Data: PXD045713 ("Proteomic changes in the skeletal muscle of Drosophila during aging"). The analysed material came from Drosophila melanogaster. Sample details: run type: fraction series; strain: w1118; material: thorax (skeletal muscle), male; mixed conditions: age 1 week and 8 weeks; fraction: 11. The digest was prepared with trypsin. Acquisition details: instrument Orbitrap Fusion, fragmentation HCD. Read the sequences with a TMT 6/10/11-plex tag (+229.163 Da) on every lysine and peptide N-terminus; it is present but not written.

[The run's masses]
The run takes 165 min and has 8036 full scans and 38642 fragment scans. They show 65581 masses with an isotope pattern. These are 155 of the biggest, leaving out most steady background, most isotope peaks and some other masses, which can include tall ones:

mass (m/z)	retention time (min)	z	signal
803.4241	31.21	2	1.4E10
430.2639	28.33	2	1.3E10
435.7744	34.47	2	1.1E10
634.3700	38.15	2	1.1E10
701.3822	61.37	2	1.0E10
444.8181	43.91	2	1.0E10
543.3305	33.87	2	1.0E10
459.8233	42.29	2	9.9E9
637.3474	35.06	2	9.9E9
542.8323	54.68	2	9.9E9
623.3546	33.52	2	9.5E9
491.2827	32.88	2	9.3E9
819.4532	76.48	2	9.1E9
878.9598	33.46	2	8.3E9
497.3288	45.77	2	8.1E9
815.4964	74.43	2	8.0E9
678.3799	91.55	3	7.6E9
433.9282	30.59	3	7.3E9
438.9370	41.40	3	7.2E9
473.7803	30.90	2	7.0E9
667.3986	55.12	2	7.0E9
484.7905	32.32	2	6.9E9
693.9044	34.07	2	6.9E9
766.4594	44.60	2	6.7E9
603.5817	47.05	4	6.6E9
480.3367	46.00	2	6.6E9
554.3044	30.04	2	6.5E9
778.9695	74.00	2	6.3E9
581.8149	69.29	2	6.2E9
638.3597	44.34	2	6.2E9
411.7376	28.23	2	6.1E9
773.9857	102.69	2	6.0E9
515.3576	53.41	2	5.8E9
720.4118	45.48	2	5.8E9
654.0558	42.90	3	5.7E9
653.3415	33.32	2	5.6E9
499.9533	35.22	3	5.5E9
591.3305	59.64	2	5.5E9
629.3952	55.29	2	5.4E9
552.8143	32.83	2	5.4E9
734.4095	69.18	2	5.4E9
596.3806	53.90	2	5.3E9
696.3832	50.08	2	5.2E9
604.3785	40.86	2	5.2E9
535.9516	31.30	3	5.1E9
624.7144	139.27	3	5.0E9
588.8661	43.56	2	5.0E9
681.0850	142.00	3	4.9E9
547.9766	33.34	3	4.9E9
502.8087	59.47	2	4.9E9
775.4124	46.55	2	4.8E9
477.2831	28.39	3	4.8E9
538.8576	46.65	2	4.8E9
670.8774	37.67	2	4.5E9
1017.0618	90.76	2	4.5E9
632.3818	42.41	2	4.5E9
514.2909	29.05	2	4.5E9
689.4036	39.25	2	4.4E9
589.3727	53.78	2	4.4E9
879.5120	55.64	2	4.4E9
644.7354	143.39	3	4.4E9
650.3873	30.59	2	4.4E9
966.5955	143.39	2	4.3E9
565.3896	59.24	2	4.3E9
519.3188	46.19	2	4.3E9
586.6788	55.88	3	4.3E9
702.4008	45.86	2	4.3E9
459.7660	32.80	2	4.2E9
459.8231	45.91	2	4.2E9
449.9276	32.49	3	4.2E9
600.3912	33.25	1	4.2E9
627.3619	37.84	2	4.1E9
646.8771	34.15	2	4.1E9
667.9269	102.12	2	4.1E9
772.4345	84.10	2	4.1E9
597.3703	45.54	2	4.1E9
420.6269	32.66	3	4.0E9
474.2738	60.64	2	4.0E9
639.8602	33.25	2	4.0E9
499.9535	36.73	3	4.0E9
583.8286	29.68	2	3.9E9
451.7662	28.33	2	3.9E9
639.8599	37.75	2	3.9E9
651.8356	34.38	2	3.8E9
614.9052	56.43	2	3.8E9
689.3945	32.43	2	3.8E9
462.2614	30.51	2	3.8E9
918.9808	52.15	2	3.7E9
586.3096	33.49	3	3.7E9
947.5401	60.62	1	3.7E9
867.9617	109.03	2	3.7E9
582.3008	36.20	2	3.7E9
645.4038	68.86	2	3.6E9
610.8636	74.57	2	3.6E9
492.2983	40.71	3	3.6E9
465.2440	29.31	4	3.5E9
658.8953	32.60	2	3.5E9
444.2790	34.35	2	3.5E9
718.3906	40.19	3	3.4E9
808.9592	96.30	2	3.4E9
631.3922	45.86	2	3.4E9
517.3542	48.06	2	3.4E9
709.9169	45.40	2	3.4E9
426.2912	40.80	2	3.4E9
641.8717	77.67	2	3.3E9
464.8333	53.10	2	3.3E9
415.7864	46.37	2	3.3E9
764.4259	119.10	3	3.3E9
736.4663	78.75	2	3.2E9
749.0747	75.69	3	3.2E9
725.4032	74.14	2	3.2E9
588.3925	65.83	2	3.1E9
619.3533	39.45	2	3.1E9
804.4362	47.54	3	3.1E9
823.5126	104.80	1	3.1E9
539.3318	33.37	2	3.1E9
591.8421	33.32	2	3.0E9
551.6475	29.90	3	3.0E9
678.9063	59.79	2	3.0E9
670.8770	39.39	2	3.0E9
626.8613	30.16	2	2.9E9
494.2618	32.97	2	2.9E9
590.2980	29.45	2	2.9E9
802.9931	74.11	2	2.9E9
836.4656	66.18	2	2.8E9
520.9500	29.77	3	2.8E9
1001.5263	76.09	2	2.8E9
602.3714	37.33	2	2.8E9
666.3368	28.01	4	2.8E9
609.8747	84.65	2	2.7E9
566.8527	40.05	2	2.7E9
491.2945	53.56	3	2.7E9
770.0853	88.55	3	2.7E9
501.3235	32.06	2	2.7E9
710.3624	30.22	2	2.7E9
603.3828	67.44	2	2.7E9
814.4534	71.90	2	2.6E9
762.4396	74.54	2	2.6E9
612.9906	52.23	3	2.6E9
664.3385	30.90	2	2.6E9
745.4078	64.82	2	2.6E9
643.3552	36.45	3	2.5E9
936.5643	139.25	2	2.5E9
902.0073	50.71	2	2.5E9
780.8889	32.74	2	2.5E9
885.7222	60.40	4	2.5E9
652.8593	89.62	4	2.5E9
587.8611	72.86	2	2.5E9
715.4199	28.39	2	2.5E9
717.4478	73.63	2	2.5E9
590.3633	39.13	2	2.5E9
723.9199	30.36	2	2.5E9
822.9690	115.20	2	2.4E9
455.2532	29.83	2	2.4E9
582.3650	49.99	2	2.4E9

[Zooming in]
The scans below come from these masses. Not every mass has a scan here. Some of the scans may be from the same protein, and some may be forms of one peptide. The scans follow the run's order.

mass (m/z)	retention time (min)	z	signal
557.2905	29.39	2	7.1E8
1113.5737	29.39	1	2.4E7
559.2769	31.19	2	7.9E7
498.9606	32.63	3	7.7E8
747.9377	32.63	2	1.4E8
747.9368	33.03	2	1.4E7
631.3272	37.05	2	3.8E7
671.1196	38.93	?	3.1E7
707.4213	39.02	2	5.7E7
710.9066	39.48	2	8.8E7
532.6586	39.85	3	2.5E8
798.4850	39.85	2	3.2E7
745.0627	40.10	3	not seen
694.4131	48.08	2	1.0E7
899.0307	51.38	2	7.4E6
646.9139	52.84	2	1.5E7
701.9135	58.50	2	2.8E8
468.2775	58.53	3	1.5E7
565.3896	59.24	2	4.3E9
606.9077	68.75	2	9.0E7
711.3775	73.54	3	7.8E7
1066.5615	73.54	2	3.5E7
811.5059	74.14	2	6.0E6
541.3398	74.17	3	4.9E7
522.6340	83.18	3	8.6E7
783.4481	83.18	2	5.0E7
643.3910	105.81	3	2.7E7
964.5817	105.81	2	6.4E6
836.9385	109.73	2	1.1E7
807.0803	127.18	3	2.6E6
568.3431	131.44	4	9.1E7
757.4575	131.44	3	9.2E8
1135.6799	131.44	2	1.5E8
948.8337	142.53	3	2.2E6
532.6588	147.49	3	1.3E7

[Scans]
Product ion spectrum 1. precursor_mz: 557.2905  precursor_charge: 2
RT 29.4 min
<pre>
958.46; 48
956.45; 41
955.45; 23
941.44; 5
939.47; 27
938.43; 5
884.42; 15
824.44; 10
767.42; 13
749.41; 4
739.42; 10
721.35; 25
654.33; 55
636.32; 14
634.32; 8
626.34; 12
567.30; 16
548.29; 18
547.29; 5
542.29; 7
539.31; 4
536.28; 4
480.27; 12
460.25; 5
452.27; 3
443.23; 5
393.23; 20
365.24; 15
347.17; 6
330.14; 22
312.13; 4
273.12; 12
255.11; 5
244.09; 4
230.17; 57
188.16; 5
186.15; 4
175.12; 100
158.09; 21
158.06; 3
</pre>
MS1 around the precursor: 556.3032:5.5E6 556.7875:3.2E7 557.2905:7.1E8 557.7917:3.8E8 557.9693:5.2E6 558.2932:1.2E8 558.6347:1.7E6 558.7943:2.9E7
Proposed sequence: YSSSIGDR - almost certain, 99%
Matched peaks: y1 175.12, y3 347.17, y4 460.25, y5 547.29, y6 634.32, y7 721.35, b1 393.23, b2 480.27, b3 567.30, b4 654.33, b5 767.42, b6 824.44, b7 939.47, y1-NH3 158.09, y2-NH3 273.12, y3-NH3 330.14, y4-NH3 443.23, b4-H2O 636.32, b5-H2O 749.41, a1 365.24, a2 452.27, a3 539.31, a4 626.34, a5 739.42, parent-H2O++ 548.29, tag ion 230.17

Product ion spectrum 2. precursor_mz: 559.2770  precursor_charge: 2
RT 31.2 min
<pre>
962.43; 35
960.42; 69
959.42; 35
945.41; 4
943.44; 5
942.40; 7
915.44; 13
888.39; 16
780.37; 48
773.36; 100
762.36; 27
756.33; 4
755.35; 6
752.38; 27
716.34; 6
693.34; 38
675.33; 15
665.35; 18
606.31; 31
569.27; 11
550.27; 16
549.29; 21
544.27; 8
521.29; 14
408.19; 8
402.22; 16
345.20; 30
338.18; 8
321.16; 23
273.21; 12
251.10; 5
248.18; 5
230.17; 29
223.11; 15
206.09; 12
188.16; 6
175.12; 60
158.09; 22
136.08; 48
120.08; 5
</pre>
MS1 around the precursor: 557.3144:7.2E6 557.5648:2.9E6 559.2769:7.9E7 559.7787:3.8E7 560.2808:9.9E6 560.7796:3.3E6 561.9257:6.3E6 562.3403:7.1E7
Proposed sequence: DGFGSSYR - almost certain, 99%
Matched peaks: y1 175.12, y2 338.18, y5 569.27, y6 716.34, y7 773.36, b1 345.20, b2 402.22, b3 549.29, b4 606.31, b5 693.34, b6 780.37, b7 943.44, y1-NH3 158.09, y2-NH3 321.16, y3-NH3 408.19, y7-H2O 755.35, y7-NH3 756.33, b5-H2O 675.33, b6-H2O 762.36, a3 521.29, a5 665.35, a6 752.38, a7 915.44, parent-H2O++ 550.27, SY-CO internal 223.11, SY internal 251.10, Imm-F 120.08, Imm-Y 136.08, tag ion 230.17

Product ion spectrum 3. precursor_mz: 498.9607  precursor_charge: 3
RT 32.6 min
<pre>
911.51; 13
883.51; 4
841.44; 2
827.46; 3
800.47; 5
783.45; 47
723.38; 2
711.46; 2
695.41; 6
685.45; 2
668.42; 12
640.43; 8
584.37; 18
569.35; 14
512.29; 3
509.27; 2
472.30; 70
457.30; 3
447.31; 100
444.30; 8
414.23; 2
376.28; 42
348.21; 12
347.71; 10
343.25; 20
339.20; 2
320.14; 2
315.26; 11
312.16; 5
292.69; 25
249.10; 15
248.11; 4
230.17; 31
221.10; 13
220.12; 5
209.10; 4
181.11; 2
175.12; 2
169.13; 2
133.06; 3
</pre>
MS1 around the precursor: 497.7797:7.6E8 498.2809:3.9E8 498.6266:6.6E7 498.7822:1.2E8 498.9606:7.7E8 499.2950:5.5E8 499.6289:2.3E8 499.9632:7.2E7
Proposed sequence: IEPVDQHAK - almost certain, 99%
Matched peaks: y1 376.28, y2 447.31, y3 584.37, y3++ 292.69, y5 827.46, y5++ 414.23, y7++ 512.29, b1 343.25, b2 472.30, b3 569.35, b4 668.42, b5 783.45, b6 911.51, y4-NH3 695.41, y4-NH3++ 348.21, a1 315.26, a2 444.30, a4 640.43, a6 883.51, HA-CO internal 181.11, HA internal 209.10, PVD internal 312.16, tag ion 230.17

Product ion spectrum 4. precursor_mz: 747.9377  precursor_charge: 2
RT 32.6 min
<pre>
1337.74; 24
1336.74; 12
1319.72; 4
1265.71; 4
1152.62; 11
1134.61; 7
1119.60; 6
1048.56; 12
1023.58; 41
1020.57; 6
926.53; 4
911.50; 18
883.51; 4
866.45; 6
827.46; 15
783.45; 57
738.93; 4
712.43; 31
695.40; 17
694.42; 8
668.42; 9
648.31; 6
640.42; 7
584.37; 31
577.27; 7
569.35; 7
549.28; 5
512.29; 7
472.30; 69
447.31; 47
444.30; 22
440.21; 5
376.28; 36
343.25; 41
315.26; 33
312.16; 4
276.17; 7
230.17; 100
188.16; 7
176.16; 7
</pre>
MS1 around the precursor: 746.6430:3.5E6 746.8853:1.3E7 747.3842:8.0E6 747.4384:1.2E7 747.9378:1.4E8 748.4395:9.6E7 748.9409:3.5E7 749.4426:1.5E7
The same neutral mass as scan 3, at another charge and at about the same time. The peaks in common include scan 3's b4, b5, b6, y1, y2, y3, y5 and y7++.
Proposed sequence: IEPVDQHAK - almost certain, 99%
Matched peaks: y1 376.28, y2 447.31, y3 584.37, y4 712.43, y5 827.46, y6 926.53, y7 1023.58, y7++ 512.29, y8 1152.62, b1 343.25, b2 472.30, b3 569.35, b4 668.42, b5 783.45, b6 911.50, b7 1048.56, b8 1119.60, y4-H2O 694.42, y4-NH3 695.40, y8-H2O 1134.61, a1 315.26, a2 444.30, a4 640.42, a6 883.51, a7 1020.57, parent-H2O++ 738.93, PVD internal 312.16, PVDQ internal 440.21, PVDQH internal 577.27, PVDQHA internal 648.31, tag ion 230.17

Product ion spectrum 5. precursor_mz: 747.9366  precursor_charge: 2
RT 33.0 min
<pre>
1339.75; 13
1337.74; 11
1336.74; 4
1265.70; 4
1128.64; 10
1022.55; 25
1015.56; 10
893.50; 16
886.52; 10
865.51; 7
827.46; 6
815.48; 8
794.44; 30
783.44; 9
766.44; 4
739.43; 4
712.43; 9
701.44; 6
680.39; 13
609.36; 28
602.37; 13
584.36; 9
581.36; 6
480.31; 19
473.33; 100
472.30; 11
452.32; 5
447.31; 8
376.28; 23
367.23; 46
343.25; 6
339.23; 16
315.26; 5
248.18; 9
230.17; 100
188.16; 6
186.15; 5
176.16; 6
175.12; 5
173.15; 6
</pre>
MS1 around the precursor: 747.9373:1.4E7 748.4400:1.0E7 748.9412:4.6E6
The same neutral mass as scan 3, in a different charge state and at about the same time. Shared peaks include scan 3's b1, b2, b5, y1, y2 and y5.
Proposed sequence: IEPVDQHAK - almost certain, 99%
Matched peaks: y1 376.28, y2 447.31, y4 712.43, y5 827.46, b1 343.25, b2 472.30, b5 783.44, a1 315.26, parent-NH3++ 739.43, tag ion 230.17

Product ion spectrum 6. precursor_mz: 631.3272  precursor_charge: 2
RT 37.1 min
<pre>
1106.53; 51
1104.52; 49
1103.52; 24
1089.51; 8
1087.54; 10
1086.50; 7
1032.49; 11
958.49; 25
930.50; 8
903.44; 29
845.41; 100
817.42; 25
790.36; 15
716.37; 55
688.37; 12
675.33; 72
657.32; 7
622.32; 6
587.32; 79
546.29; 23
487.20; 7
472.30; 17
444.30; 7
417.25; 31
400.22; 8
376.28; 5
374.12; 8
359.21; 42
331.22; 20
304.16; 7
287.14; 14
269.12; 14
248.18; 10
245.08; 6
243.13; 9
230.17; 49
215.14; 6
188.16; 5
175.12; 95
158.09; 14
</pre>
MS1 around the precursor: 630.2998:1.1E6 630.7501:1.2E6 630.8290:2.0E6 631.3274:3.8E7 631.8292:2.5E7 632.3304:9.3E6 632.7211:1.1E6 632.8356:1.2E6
Proposed sequence: EIDEELER - almost certain, 99%
Matched peaks: y1 175.12, y2 304.16, y3 417.25, y4 546.29, y5 675.33, y6 790.36, y7 903.44, b1 359.21, b2 472.30, b3 587.32, b4 716.37, b5 845.41, b6 958.49, b7 1087.54, y1-NH3 158.09, y2-NH3 287.14, y3-NH3 400.22, y5-H2O 657.32, a1 331.22, a2 444.30, a4 688.37, a5 817.42, a6 930.50, parent-H2O++ 622.32, EL-CO internal 215.14, EL internal 243.13, DE internal 245.08, DEE internal 374.12, IDEE internal 487.20, tag ion 230.17

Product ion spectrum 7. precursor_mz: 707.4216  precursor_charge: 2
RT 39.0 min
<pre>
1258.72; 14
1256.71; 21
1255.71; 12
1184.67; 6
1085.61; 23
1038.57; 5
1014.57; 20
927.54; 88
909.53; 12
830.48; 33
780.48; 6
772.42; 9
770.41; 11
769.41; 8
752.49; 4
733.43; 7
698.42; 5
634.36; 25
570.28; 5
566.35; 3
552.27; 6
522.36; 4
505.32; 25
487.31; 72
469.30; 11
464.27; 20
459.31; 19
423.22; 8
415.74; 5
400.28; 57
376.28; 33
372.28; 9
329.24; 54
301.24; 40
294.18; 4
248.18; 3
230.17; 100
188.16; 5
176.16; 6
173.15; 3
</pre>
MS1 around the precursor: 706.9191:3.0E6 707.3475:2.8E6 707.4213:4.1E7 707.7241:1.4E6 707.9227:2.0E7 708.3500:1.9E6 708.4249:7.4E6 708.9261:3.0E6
Proposed sequence: VASPPVEEK - almost certain, 99%
Matched peaks: y1 376.28, y2 505.32, y3 634.36, y4 733.43, y5 830.48, y5++ 415.74, y6 927.54, y6++ 464.27, y7 1014.57, y8 1085.61, b1 329.24, b2 400.28, b3 487.31, b6 780.48, b7 909.53, b8 1038.57, b3-H2O 469.30, b4-H2O 566.35, a1 301.24, a2 372.28, a3 459.31, a6 752.49, parent-H2O++ 698.42, PPV internal 294.18, PPVE internal 423.22, PPVEE internal 552.27, tag ion 230.17

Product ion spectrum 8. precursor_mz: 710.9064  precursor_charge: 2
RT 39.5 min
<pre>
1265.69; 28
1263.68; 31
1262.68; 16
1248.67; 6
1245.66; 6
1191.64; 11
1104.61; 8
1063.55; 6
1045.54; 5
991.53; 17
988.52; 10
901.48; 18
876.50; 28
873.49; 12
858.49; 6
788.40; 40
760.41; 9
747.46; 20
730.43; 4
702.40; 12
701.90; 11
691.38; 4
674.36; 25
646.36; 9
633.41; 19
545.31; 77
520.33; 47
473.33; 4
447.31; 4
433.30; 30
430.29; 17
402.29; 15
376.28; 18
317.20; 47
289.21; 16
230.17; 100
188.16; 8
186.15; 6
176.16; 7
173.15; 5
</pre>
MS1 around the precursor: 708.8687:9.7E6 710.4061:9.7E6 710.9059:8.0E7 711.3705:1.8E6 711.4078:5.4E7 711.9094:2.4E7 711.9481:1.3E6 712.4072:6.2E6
Proposed sequence: SIDENLSGK - almost certain, 99%
Matched peaks: y1 376.28, y2 433.30, y3 520.33, y4 633.41, y5 747.46, y6 876.50, y7 991.53, y8 1104.61, b1 317.20, b2 430.29, b3 545.31, b4 674.36, b5 788.40, b6 901.48, b7 988.52, b8 1045.54, y5-NH3 730.43, y6-H2O 858.49, a1 289.21, a2 402.29, a4 646.36, a5 760.41, a6 873.49, parent-H2O++ 701.90, parent-NH3++ 702.40, tag ion 230.17

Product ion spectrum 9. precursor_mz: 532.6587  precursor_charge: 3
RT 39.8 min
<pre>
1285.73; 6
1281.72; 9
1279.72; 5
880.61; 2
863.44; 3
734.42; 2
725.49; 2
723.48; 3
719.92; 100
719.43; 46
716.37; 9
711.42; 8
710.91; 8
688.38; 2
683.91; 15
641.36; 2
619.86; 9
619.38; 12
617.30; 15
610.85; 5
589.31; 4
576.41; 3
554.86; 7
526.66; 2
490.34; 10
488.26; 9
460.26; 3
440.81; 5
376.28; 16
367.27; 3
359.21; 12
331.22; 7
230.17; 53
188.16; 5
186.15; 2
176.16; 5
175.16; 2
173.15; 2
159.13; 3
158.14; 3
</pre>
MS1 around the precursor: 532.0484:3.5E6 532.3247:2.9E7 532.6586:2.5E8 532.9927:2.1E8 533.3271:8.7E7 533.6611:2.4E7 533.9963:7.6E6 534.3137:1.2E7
Proposed sequence: EEEVFKK - almost certain, 99%
Matched peaks: y1 376.28, y2++ 367.27, y3 880.61, y3++ 440.81, y4++ 490.34, y5++ 554.86, y6++ 619.38, b1 359.21, b2 488.26, b3 617.30, b4 716.37, b5 863.44, b6++ 610.85, a1 331.22, a2 460.26, a3 589.31, a4 688.38, parent-H2O+++ 526.66, tag ion 230.17

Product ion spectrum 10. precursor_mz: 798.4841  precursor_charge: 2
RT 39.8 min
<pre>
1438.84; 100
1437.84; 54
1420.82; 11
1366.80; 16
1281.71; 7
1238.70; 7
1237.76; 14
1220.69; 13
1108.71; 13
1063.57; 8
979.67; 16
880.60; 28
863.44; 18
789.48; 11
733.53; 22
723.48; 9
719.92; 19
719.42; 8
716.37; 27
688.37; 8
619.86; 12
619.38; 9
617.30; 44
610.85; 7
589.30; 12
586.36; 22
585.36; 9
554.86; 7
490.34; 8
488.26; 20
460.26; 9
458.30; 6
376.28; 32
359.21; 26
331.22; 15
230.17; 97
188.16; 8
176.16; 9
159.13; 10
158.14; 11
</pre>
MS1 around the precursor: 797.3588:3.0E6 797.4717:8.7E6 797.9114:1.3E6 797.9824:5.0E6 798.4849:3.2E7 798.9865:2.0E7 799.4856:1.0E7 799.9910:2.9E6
The same neutral mass as scan 9, in a different charge state and at about the same time. Shared peaks include that scan's b4, b5, b6++, y1, y3, y4++, y5++ and y6++.
Proposed sequence: EEEVFKK - almost certain, 99%
Matched peaks: y1 376.28, y2 733.53, y3 880.60, y4 979.67, y4++ 490.34, y5 1108.71, y5++ 554.86, y6 1237.76, y6++ 619.38, b1 359.21, b2 488.26, b3 617.30, b4 716.37, b5 863.44, b6 1220.69, b6++ 610.85, a1 331.22, a2 460.26, a3 589.30, a4 688.37, parent-H2O++ 789.48, tag ion 230.17

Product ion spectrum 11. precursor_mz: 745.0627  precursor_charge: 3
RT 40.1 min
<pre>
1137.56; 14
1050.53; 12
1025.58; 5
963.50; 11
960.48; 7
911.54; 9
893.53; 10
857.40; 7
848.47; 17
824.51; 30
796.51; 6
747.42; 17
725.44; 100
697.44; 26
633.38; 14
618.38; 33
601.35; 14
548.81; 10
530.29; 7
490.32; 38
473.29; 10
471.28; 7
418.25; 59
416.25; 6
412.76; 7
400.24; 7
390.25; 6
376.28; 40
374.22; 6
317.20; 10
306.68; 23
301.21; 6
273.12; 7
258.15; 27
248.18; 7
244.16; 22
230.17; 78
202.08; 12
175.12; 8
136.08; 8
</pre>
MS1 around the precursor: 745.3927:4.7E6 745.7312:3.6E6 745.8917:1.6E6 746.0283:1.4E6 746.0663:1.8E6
Proposed sequence: STPPIVSNASSDTEQNK - almost certain, 99%
Matched peaks: y1 376.28, y2 490.32, y3 618.38, y4 747.42, y5 848.47, y6 963.50, y7 1050.53, y8 1137.56, b1 317.20, b2 418.25, b5 725.44, b6 824.51, b7 911.54, b8 1025.58, y2-NH3 473.29, y3-NH3 601.35, b2-H2O 400.24, b7-H2O 893.53, a2 390.25, a5 697.44, a6 796.51, SN internal 202.08, SNA internal 273.12, tag ion 230.17

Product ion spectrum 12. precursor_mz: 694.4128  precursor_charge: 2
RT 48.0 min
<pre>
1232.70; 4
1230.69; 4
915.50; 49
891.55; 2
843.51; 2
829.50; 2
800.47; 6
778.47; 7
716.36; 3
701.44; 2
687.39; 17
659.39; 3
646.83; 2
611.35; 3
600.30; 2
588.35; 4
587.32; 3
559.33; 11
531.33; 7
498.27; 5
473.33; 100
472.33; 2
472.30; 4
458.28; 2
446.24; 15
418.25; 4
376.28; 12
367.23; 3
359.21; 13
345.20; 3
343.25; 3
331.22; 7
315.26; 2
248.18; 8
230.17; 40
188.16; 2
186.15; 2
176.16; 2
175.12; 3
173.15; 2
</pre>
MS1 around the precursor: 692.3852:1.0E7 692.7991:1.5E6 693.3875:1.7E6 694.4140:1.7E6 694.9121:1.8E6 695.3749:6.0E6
Proposed sequence: ESIQLDPK - almost certain, 99%
Matched peaks: y1 376.28, y2 473.33, y3 588.35, y4 701.44, y5 829.50, b1 359.21, b2 446.24, b3 559.33, b4 687.39, b5 800.47, b6 915.50, a1 331.22, a2 418.25, a3 531.33, a4 659.39, tag ion 230.17

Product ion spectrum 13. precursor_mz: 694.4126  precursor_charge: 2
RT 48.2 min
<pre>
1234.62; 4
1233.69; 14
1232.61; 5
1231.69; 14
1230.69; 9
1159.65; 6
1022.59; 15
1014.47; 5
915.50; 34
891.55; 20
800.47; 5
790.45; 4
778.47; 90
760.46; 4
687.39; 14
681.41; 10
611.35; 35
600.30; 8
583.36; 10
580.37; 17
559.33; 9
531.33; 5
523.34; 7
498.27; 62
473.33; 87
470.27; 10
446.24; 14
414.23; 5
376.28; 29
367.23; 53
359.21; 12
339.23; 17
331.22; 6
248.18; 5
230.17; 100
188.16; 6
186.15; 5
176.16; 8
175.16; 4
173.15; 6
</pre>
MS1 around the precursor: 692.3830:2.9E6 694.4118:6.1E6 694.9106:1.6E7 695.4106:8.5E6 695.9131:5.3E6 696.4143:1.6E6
Same precursor as scan 12 and at about the same time. Shared peaks include scan 12's b1, b2, b3, b4, b5, b6, y1 and y2.
Proposed sequence: ESIQLDPK - almost certain, 99%
Matched peaks: y1 376.28, y2 473.33, b1 359.21, b2 446.24, b3 559.33, b4 687.39, b5 800.47, b6 915.50, a1 331.22, a3 531.33, tag ion 230.17
Looks chimeric with: HMLPTGFK, charge 2, m/z 694.91; its peaks: b2 498.27, y2 523.34, y3 580.37, b3 611.35, y4 681.41, y5 778.47, y6 891.55, y7 1022.59

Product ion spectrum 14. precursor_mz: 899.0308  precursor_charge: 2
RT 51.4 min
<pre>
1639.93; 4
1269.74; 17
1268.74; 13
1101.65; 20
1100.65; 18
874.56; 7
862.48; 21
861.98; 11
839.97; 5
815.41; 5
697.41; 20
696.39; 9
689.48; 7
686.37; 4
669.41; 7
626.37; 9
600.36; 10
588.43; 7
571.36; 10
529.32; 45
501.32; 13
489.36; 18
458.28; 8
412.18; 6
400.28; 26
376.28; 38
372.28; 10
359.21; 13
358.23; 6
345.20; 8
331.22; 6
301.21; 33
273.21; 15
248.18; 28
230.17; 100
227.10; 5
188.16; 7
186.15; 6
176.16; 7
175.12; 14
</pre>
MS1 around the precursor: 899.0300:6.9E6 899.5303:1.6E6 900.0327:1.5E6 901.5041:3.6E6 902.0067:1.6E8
Proposed sequence: AVEPAPEGQTVLK - almost certain, 99%
Matched peaks: y1 376.28, y2 489.36, y3 588.43, y4 689.48, y6 874.56, y8 1100.65, y10 1268.74, b1 301.21, b2 400.28, b3 529.32, b4 626.37, b5 697.41, a1 273.21, a2 372.28, a3 501.32, a5 669.41, EP internal 227.10, PEGQ internal 412.18, tag ion 230.17, y8 isotope 1101.65, y10 isotope 1269.74

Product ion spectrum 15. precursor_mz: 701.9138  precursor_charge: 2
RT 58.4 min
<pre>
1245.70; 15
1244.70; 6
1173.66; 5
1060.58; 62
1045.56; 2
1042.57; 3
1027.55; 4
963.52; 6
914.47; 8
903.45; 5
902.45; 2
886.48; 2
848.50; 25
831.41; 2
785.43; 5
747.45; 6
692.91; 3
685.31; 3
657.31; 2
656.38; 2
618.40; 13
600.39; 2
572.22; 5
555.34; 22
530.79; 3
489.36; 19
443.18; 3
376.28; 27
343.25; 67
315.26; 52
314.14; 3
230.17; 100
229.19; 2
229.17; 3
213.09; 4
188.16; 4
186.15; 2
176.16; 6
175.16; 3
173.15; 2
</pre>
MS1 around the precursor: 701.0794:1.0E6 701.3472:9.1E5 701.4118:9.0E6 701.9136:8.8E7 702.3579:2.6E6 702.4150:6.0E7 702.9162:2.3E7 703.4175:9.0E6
Proposed sequence: LPDTEELK - almost certain, 99%
Matched peaks: y1 376.28, y2 489.36, y3 618.40, y4 747.45, y5 848.50, y6 963.52, y7 1060.58, y7++ 530.79, b1 343.25, b3 555.34, b4 656.38, b5 785.43, b6 914.47, b7 1027.55, y3-H2O 600.39, y7-H2O 1042.57, a1 315.26, a6 886.48, parent-H2O++ 692.91, PD internal 213.09, PDT internal 314.14, PDTE internal 443.18, PDTEE internal 572.22, PDTEEL internal 685.31, tag ion 230.17

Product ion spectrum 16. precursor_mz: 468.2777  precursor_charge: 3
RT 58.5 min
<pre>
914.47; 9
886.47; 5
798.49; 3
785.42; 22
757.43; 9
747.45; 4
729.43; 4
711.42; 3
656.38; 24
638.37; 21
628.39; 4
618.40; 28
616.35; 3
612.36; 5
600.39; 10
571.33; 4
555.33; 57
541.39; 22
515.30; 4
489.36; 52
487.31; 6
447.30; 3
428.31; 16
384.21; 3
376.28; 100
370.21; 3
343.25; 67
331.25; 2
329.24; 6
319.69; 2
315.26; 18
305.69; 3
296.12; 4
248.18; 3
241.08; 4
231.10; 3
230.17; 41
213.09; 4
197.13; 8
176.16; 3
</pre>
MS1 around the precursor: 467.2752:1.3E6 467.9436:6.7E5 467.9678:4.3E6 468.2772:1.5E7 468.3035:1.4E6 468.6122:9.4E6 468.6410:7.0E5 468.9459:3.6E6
The same neutral mass as scan 15, at another charge and at about the same time. The peaks in common include that scan's b3, b4, b5, b6, y1, y2, y3 and y4.
Proposed sequence: LPDTEELK - almost certain, 99%
Matched peaks: y1 376.28, y2 489.36, y3 618.40, y4 747.45, b1 343.25, b3 555.33, b4 656.38, b5 785.42, b6 914.47, y3-H2O 600.39, y4-H2O 729.43, b4-H2O 638.37, a1 315.26, a4 628.39, a5 757.43, a6 886.47, PD internal 213.09, TE internal 231.10, tag ion 230.17

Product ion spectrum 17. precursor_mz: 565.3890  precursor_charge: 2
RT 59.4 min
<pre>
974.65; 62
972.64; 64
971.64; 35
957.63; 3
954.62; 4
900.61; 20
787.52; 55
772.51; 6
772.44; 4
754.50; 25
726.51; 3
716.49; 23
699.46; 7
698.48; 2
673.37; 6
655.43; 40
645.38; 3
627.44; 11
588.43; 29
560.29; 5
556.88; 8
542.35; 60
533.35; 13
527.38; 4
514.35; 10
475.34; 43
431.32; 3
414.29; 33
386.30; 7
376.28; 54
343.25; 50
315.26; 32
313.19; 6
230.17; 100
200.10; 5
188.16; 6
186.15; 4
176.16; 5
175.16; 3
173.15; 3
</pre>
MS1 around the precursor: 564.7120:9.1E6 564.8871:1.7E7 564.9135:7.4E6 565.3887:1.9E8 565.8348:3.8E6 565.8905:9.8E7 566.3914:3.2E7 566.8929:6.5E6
Proposed sequence: LAAGLVK - more likely than not, 70%; else LAAGVLK - less likely, 5%
The order of two neighbouring residues is in doubt.
Matched peaks (best match): y1 376.28, y2 475.34, y3 588.43, y5 716.49, y6 787.52, b1 343.25, b2 414.29, b4 542.35, b5 655.43, b6 754.50, y4-H2O 627.44, y5-NH3 699.46, a1 315.26, a2 386.30, a4 514.35, a6 726.51, parent-NH3++ 556.88, AAG internal 200.10, AAGL internal 313.19, tag ion 230.17

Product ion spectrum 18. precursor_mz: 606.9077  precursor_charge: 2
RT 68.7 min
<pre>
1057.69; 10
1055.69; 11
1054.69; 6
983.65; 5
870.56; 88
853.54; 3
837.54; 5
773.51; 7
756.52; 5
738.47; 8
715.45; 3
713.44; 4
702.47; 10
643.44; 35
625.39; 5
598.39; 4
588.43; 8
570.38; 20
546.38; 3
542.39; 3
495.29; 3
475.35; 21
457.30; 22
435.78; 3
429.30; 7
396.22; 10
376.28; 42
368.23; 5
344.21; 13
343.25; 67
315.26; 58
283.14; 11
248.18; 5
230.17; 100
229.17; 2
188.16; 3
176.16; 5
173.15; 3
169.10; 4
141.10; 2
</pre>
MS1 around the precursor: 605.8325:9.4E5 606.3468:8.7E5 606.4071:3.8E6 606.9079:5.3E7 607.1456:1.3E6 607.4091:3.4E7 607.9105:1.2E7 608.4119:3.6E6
Proposed sequence: IPANLVK - highly likely, 90%
Matched peaks: y1 376.28, y2 475.35, y3 588.43, y4 702.47, y5 773.51, y6 870.56, y6++ 435.78, b1 343.25, b4 625.39, b5 738.47, b6 837.54, y6-NH3 853.54, a1 315.26, parent-NH3++ 598.39, PA-CO internal 141.10, PA internal 169.10, PAN internal 283.14, PANL internal 396.22, PANLV internal 495.29, tag ion 230.17

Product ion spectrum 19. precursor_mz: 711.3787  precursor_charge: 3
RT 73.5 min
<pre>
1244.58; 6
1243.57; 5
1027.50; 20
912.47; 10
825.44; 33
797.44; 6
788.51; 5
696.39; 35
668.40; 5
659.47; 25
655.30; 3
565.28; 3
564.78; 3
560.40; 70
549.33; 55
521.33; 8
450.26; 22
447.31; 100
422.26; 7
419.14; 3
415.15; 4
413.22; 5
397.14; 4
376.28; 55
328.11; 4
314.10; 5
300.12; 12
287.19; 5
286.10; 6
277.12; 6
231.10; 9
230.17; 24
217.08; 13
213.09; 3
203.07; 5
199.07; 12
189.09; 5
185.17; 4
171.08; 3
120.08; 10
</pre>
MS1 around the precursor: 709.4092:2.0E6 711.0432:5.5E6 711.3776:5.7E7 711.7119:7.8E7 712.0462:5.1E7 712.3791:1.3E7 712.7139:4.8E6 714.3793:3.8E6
Proposed sequence: GYVFESDTDTEVIAK - almost certain, 99%
Matched peaks: y1 376.28, y2 447.31, y3 560.40, y4 659.47, y5 788.51, b1 287.19, b2 450.26, b3 549.33, b4 696.39, b5 825.44, b6 912.47, b7 1027.50, b9 1243.57, a2 422.26, a3 521.33, a4 668.40, a5 797.44, ES-CO internal 189.09, ES-H2O internal 199.07, SD internal 203.07, TE-H2O internal 213.09, ES internal 217.08, TE internal 231.10, FE internal 277.12, SDTD internal 419.14, Imm-F 120.08, tag ion 230.17, b9 isotope 1244.58

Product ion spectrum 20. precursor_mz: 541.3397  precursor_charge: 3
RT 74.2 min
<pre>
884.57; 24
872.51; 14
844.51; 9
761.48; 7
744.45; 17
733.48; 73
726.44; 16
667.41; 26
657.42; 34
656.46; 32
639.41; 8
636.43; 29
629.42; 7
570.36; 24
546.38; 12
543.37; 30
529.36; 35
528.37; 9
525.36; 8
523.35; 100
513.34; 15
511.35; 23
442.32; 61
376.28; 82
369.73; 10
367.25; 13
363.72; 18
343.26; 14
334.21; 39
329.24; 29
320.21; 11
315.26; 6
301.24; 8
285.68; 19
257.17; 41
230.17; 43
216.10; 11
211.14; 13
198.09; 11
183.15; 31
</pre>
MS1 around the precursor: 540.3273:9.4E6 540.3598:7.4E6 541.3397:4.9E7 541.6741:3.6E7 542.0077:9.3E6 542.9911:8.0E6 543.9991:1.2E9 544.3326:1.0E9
Proposed sequence: IVTLLDAPGHK - almost certain, 99%
Matched peaks: y1 376.28, y2 513.34, y2++ 257.17, y3 570.36, y3++ 285.68, y4 667.41, y4++ 334.21, y5++ 369.73, b1 343.26, b2 442.32, b3 543.37, b4 656.46, b6 884.57, b3-H2O 525.36, a1 315.26, tag ion 230.17

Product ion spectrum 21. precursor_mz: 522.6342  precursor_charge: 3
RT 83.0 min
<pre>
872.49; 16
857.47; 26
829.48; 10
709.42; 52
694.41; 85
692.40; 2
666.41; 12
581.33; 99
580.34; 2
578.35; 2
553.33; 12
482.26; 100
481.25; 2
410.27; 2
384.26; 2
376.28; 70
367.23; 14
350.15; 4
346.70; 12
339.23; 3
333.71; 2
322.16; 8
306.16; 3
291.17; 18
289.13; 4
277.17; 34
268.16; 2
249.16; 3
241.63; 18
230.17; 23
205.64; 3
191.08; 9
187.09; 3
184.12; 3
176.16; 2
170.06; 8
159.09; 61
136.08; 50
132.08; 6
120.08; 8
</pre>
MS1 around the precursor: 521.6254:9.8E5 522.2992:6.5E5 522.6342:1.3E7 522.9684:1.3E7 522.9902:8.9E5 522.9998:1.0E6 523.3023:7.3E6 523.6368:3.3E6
Proposed sequence: HDVLYWFK - almost certain, 99%
Matched peaks: y1 376.28, y3 709.42, y4 872.49, b1 367.23, b1++ 184.12, b2 482.26, b2++ 241.63, b3 581.33, b3++ 291.17, b4 694.41, b5 857.47, y3-NH3 692.40, y3-NH3++ 346.70, a1 339.23, a3 553.33, a4 666.41, a5 829.48, YW-CO internal 322.16, YW internal 350.15, Imm-F 120.08, Imm-Y 136.08, Imm-W 159.09, tag ion 230.17

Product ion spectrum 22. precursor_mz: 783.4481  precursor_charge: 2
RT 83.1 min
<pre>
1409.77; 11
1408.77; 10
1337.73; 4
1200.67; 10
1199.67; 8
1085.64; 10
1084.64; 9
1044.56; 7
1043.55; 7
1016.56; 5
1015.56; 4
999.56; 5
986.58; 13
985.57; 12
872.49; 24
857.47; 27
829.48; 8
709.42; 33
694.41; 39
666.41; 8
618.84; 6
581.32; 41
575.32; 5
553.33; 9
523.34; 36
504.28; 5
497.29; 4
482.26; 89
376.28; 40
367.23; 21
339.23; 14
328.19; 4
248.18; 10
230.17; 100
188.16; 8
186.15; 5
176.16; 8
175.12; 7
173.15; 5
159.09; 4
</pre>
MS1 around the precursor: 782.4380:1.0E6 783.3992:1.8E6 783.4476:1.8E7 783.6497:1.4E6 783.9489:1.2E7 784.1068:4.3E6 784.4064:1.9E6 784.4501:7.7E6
Same neutral mass as scan 21, in a different charge state and at about the same time. Recurring here: that scan's b1, b2, b3, b4, b5, y1, y3 and y4.
Proposed sequence: HDVLYWFK - almost certain, 99%
Matched peaks: y1 376.28, y2 523.34, y3 709.42, y4 872.49, y5 985.57, y6 1084.64, y7 1199.67, b1 367.23, b2 482.26, b3 581.32, b4 694.41, b5 857.47, b6 1043.55, a1 339.23, a3 553.33, a4 666.41, a5 829.48, a6 1015.56, DVL internal 328.19, Imm-W 159.09, tag ion 230.17, y5 isotope 986.58, a6 isotope 1016.56, b6 isotope 1044.56, y6 isotope 1085.64, y7 isotope 1200.67

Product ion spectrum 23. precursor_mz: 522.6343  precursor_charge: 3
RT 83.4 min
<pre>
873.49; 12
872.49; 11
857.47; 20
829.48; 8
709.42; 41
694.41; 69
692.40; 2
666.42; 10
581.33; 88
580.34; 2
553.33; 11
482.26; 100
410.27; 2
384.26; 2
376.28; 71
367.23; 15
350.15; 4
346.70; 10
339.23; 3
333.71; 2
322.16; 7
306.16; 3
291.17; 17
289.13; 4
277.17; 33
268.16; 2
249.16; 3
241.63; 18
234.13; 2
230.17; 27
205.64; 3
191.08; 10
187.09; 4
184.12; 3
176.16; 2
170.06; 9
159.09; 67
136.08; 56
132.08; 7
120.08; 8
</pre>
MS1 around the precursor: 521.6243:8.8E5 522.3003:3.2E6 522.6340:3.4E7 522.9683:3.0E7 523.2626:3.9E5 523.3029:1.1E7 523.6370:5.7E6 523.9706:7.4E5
Same precursor as scan 21 and at about the same time. Recurring here: that scan's b2++, b3, b3++, b4, b5, y1, y3 and y4.
Proposed sequence: HDVLYWFK - almost certain, 99%
Matched peaks: y1 376.28, y3 709.42, y4 872.49, b1 367.23, b1++ 184.12, b2 482.26, b2++ 241.63, b3 581.33, b3++ 291.17, b4 694.41, b5 857.47, y3-NH3 692.40, y3-NH3++ 346.70, a1 339.23, a3 553.33, a4 666.42, a5 829.48, YW-CO internal 322.16, YW internal 350.15, Imm-F 120.08, Imm-Y 136.08, Imm-W 159.09, tag ion 230.17, y4 isotope 873.49

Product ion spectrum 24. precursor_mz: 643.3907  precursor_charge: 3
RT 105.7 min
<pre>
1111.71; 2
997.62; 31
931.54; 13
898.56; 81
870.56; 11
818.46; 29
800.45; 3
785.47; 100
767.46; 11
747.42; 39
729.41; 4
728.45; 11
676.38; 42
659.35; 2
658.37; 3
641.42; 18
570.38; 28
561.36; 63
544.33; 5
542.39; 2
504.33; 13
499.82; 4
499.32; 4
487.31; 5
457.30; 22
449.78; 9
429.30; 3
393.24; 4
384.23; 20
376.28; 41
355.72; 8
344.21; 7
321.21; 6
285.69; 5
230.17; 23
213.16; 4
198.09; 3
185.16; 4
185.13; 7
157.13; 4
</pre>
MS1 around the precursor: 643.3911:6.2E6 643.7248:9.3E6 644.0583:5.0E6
Proposed sequence: NLIASGLVLAADGQK - almost certain, 99%
Matched peaks: y1 376.28, y2 504.33, y3 561.36, y4 676.38, y5 747.42, y6 818.46, y7 931.54, b1 344.21, b2 457.30, b3 570.38, b4 641.42, b5 728.45, b6 785.47, b7 898.56, b8 997.62, y2-NH3 487.31, y3-NH3 544.33, y4-H2O 658.37, y4-NH3 659.35, y5-H2O 729.41, y6-H2O 800.45, b6-H2O 767.46, a2 429.30, a3 542.39, a7 870.56, IA-CO internal 157.13, IA internal 185.13, LV-CO internal 185.16, LV internal 213.16, tag ion 230.17

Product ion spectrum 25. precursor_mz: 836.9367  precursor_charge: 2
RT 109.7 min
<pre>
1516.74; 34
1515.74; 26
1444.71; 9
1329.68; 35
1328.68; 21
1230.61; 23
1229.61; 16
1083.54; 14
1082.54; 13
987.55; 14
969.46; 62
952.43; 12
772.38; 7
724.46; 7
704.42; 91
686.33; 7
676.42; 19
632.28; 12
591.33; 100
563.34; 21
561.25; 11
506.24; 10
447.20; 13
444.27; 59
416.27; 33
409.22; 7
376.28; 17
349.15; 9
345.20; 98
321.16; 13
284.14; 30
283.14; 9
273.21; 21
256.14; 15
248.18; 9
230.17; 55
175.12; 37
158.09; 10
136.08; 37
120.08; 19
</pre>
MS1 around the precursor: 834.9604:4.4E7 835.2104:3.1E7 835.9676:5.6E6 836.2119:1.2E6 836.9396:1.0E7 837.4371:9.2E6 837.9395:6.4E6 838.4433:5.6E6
Proposed sequence: DVFLPWYNAYR - almost certain, 99%
Matched peaks: y1 175.12, y3 409.22, y5 686.33, y7 969.46, y8 1082.54, y9 1229.61, y10 1328.68, b1 345.20, b2 444.27, b3 591.33, b4 704.42, b6 987.55, y1-NH3 158.09, y2-NH3 321.16, y4-NH3 506.24, y7-NH3 952.43, a2 416.27, a3 563.34, a4 676.42, PW-CO internal 256.14, PW internal 284.14, YNA internal 349.15, PWY internal 447.20, PWYN internal 561.25, PWYNA internal 632.28, Imm-F 120.08, Imm-Y 136.08, tag ion 230.17, y8 isotope 1083.54, y9 isotope 1230.61

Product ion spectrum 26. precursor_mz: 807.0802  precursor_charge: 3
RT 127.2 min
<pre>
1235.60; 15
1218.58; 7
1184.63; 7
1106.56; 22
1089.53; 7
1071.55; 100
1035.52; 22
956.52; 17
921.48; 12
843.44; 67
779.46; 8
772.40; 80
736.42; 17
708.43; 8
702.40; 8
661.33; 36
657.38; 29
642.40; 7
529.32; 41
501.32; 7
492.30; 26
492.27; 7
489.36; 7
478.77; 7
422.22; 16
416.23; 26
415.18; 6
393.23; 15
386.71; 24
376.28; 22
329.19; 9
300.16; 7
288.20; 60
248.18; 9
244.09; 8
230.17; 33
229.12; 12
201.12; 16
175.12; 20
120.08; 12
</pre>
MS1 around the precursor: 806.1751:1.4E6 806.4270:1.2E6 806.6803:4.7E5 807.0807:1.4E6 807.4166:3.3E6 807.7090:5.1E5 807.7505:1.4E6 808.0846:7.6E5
Proposed sequence: GEIQDALDIEANLFGNSDLR - almost certain, 99%
Matched peaks: y1 175.12, y2 288.20, y6 661.33, y8 921.48, y9 1035.52, y10 1106.56, y11 1235.60, b2 416.23, b3 529.32, b4 657.38, b5 772.40, b6 843.44, b7 956.52, b8 1071.55, b9 1184.63, y10-NH3 1089.53, y11-NH3 1218.58, a3 501.32, LD-CO internal 201.12, LD internal 229.12, QD internal 244.09, DAL internal 300.16, DALD internal 415.18, Imm-F 120.08, tag ion 230.17

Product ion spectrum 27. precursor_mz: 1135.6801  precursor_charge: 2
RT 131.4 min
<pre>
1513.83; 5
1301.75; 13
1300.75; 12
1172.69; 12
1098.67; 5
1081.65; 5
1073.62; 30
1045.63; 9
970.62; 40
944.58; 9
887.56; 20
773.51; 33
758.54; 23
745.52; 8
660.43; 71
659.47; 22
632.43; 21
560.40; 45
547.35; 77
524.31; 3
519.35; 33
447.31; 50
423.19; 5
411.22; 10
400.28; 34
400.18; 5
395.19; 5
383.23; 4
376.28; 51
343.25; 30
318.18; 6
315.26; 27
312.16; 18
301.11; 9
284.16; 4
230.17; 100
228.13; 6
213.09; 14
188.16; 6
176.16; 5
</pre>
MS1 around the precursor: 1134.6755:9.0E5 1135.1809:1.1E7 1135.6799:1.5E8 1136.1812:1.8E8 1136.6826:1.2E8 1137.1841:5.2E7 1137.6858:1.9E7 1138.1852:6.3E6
Proposed sequence: IGFLINGEVQPDVVLAK - almost certain, 99%
Matched peaks: y1 376.28, y2 447.31, y3 560.40, y4 659.47, y5 758.54, y7 970.62, y8 1098.67, b1 343.25, b2 400.28, b3 547.35, b4 660.43, b5 773.51, b6 887.56, b7 944.58, b8 1073.62, b9 1172.69, b10 1300.75, y8-NH3 1081.65, a1 315.26, a3 519.35, a4 632.43, a5 745.52, a8 1045.63, PD internal 213.09, IN internal 228.13, NGE internal 301.11, PDV internal 312.16, GFL internal 318.18, NGEV internal 400.18, PDVV internal 411.22, PDVVL internal 524.31, tag ion 230.17, b10 isotope 1301.75

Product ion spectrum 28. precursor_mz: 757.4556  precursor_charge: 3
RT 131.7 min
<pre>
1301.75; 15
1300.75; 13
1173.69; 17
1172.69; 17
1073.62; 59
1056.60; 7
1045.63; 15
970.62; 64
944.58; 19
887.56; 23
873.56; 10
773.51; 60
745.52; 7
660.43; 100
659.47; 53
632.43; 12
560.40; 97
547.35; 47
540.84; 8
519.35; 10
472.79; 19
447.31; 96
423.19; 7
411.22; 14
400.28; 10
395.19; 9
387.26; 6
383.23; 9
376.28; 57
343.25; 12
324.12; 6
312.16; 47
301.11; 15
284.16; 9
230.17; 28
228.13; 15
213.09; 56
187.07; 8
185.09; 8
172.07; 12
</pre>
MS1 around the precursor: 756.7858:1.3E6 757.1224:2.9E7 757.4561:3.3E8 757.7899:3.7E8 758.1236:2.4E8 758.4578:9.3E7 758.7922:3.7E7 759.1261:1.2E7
The same neutral mass as scan 27, in a different charge state and at about the same time. The peaks in common include that scan's b8, b9, b10, y1, y2, y3, y4 and y7.
Proposed sequence: IGFLINGEVQPDVVLAK - almost certain, 99%
Matched peaks: y1 376.28, y2 447.31, y3 560.40, y4 659.47, y6 873.56, y7 970.62, b1 343.25, b2 400.28, b3 547.35, b4 660.43, b5 773.51, b6 887.56, b7 944.58, b8 1073.62, b9 1172.69, b10 1300.75, y8-H2O++ 540.84, b8-NH3 1056.60, a3 519.35, a4 632.43, a5 745.52, a8 1045.63, NG internal 172.07, PD-CO internal 185.09, GE internal 187.07, PD internal 213.09, IN internal 228.13, NGE internal 301.11, PDV internal 312.16, PDVV internal 411.22, tag ion 230.17, b9 isotope 1173.69, b10 isotope 1301.75

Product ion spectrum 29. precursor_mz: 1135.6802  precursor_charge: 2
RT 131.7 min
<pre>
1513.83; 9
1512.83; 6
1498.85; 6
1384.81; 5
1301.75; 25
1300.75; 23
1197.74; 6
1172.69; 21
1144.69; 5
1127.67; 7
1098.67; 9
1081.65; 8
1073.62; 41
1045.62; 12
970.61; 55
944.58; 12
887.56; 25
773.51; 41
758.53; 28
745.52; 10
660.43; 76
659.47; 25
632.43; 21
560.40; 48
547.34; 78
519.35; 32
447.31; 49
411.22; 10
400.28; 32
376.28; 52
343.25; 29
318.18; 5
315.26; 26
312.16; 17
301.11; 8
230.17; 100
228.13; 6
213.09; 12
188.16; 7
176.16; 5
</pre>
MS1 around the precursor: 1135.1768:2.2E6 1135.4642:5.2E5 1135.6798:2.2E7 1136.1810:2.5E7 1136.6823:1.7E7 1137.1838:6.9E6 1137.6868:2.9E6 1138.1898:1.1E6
Same precursor as scan 27 and at about the same time. Shared peaks include scan 27's b10, y1, y2, y3, y4, y5, y7 and y8.
Proposed sequence: IGFLINGEVQPDVVLAK - almost certain, 99%
Matched peaks: y1 376.28, y2 447.31, y3 560.40, y4 659.47, y5 758.53, y7 970.61, y8 1098.67, y9 1197.74, b1 343.25, b2 400.28, b3 547.34, b4 660.43, b5 773.51, b6 887.56, b7 944.58, b8 1073.62, b9 1172.69, b10 1300.75, b12 1512.83, y8-NH3 1081.65, a1 315.26, a3 519.35, a4 632.43, a5 745.52, a8 1045.62, a9 1144.69, PD internal 213.09, IN internal 228.13, NGE internal 301.11, PDV internal 312.16, GFL internal 318.18, PDVV internal 411.22, tag ion 230.17, b10 isotope 1301.75, b12 isotope 1513.83

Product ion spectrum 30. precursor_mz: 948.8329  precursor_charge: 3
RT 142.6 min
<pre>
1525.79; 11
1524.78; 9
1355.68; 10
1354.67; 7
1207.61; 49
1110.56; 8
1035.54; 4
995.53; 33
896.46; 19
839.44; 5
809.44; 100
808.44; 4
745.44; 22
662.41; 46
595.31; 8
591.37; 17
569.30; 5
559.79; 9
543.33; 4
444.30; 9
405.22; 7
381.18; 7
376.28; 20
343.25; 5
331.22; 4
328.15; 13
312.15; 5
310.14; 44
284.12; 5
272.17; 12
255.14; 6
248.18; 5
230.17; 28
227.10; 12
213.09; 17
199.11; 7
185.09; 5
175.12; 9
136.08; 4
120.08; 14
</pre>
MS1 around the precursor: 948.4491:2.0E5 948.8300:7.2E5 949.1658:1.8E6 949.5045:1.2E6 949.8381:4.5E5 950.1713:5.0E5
Proposed sequence: TLFAM(+15.99)PETAIGLFPDVGGSYFLPR - almost certain, 99%
Matched peaks: y1 175.12, y2 272.17, y7 839.44, y8 896.46, y9 995.53, y10 1110.56, y12 1354.67, y14 1524.78, b1 331.22, b2 444.30, b3 591.37, b4 662.41, b5 809.44, b7 1035.54, y2-NH3 255.14, y11-H2O++ 595.31, b5-CH4SO 745.44, PD-CO internal 185.09, PE-CO internal 199.11, PD internal 213.09, PE internal 227.10, PET-H2O internal 310.14, PDV internal 312.15, PET internal 328.15, Imm-F 120.08, Imm-Y 136.08, tag ion 230.17, y12 isotope 1355.68, y14 isotope 1525.79

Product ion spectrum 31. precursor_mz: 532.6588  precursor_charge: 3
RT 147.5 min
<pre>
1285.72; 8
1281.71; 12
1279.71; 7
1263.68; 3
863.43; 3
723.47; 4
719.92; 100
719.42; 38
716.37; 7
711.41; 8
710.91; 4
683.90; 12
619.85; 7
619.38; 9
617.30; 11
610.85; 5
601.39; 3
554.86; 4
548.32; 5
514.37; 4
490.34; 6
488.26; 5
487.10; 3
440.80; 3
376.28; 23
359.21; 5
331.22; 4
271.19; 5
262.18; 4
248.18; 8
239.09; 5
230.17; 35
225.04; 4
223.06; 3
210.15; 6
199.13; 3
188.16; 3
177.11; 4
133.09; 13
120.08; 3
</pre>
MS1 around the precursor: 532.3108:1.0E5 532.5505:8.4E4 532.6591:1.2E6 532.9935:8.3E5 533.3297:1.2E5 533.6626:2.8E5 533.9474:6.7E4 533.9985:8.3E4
The same precursor as scan 9, but 108 min later. Recurring here: scan 9's b4, b5, b6++, y1, y3++, y4++, y5++ and y6++.
Proposed sequence: EEEVFKK - almost certain, 99%
Matched peaks: y1 376.28, y3++ 440.80, y4++ 490.34, y5++ 554.86, y6++ 619.38, b1 359.21, b2 488.26, b3 617.30, b4 716.37, b5 863.43, b6++ 610.85, a1 331.22, Imm-F 120.08, tag ion 230.17

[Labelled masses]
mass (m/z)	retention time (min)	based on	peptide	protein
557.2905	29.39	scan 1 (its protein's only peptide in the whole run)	YSSSIGDR	MKP-like (rests on one peptide)
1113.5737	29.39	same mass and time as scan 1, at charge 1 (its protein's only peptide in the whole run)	YSSSIGDR	MKP-like (rests on one peptide)
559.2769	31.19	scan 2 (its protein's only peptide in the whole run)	DGFGSSYR	RH02620p (Q9VIQ5) (rests on one peptide)
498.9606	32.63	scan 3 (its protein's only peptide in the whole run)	IEPVDQHAK	Coq3 (rests on one peptide)
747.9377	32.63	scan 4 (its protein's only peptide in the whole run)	IEPVDQHAK	Coq3 (rests on one peptide)
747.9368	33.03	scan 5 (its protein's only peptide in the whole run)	IEPVDQHAK	Coq3 (rests on one peptide)
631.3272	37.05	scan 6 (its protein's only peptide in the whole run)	EIDEELER	RE02759p (Q8SWV3) (rests on one peptide)
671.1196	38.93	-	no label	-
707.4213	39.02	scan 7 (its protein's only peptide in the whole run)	VASPPVEEK	Gli (rests on one peptide)
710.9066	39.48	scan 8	SIDENLSGK	IleRS
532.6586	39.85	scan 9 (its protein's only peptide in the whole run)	EEEVFKK	janA (rests on one peptide)
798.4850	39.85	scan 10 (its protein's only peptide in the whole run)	EEEVFKK	janA (rests on one peptide)
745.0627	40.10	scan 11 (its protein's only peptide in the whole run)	STPPIVSNASSDTEQNK	GH22341p (Q9VCF1) (rests on one peptide)
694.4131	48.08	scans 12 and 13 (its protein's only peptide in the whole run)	ESIQLDPK	Glg1 (rests on one peptide)
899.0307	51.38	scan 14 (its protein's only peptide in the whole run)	AVEPAPEGQTVLK	Jarid2 (rests on one peptide)
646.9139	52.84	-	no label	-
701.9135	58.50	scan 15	LPDTEELK	Hibch
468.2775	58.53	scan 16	LPDTEELK	Hibch
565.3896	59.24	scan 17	LAAGLVK (uncertain)	-
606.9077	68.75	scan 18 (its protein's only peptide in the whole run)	IPANLVK	CG6550 (rests on one peptide)
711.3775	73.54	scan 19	GYVFESDTDTEVIAK	Gfat2
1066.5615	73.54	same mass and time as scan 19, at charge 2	GYVFESDTDTEVIAK	Gfat2
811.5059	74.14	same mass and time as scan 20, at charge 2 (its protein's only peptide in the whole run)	IVTLLDAPGHK	HBS1 (rests on one peptide)
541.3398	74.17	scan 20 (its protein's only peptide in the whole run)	IVTLLDAPGHK	HBS1 (rests on one peptide)
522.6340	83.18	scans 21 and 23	HDVLYWFK	Galactose mutarotase (B5RJN5)
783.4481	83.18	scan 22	HDVLYWFK	Galactose mutarotase (B5RJN5)
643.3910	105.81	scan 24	NLIASGLVLAADGQK	IleRS
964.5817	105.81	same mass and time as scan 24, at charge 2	NLIASGLVLAADGQK	IleRS
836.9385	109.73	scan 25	DVFLPWYNAYR	IleRS
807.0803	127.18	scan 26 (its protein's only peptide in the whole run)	GEIQDALDIEANLFGNSDLR	CG14100 (rests on one peptide)
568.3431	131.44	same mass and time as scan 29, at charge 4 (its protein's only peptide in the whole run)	IGFLINGEVQPDVVLAK	Obp56d (rests on one peptide)
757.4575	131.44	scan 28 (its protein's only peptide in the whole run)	IGFLINGEVQPDVVLAK	Obp56d (rests on one peptide)
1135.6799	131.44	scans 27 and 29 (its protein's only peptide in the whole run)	IGFLINGEVQPDVVLAK	Obp56d (rests on one peptide)
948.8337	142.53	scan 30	TLFAM(+15.99)PETAIGLFPDVGGSYFLPR	Hibch
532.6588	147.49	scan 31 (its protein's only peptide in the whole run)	EEEVFKK	janA (rests on one peptide)

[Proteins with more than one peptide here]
- Scans 8, 24 and 25: 3 peptides of Isoleucine--tRNA ligase, cytoplasmic (IleRS, Q8MSW0). These scans cover residues 596-610, 661-671 and 1174-1182 of its 1229 residues.
- Scans 15, 16 and 30: 2 peptides of 3-hydroxyisobutyryl-CoA hydrolase, mitochondrial (Hibch, Q86BP1). These scans cover residues 168-191 and 378-385 of its 386 residues.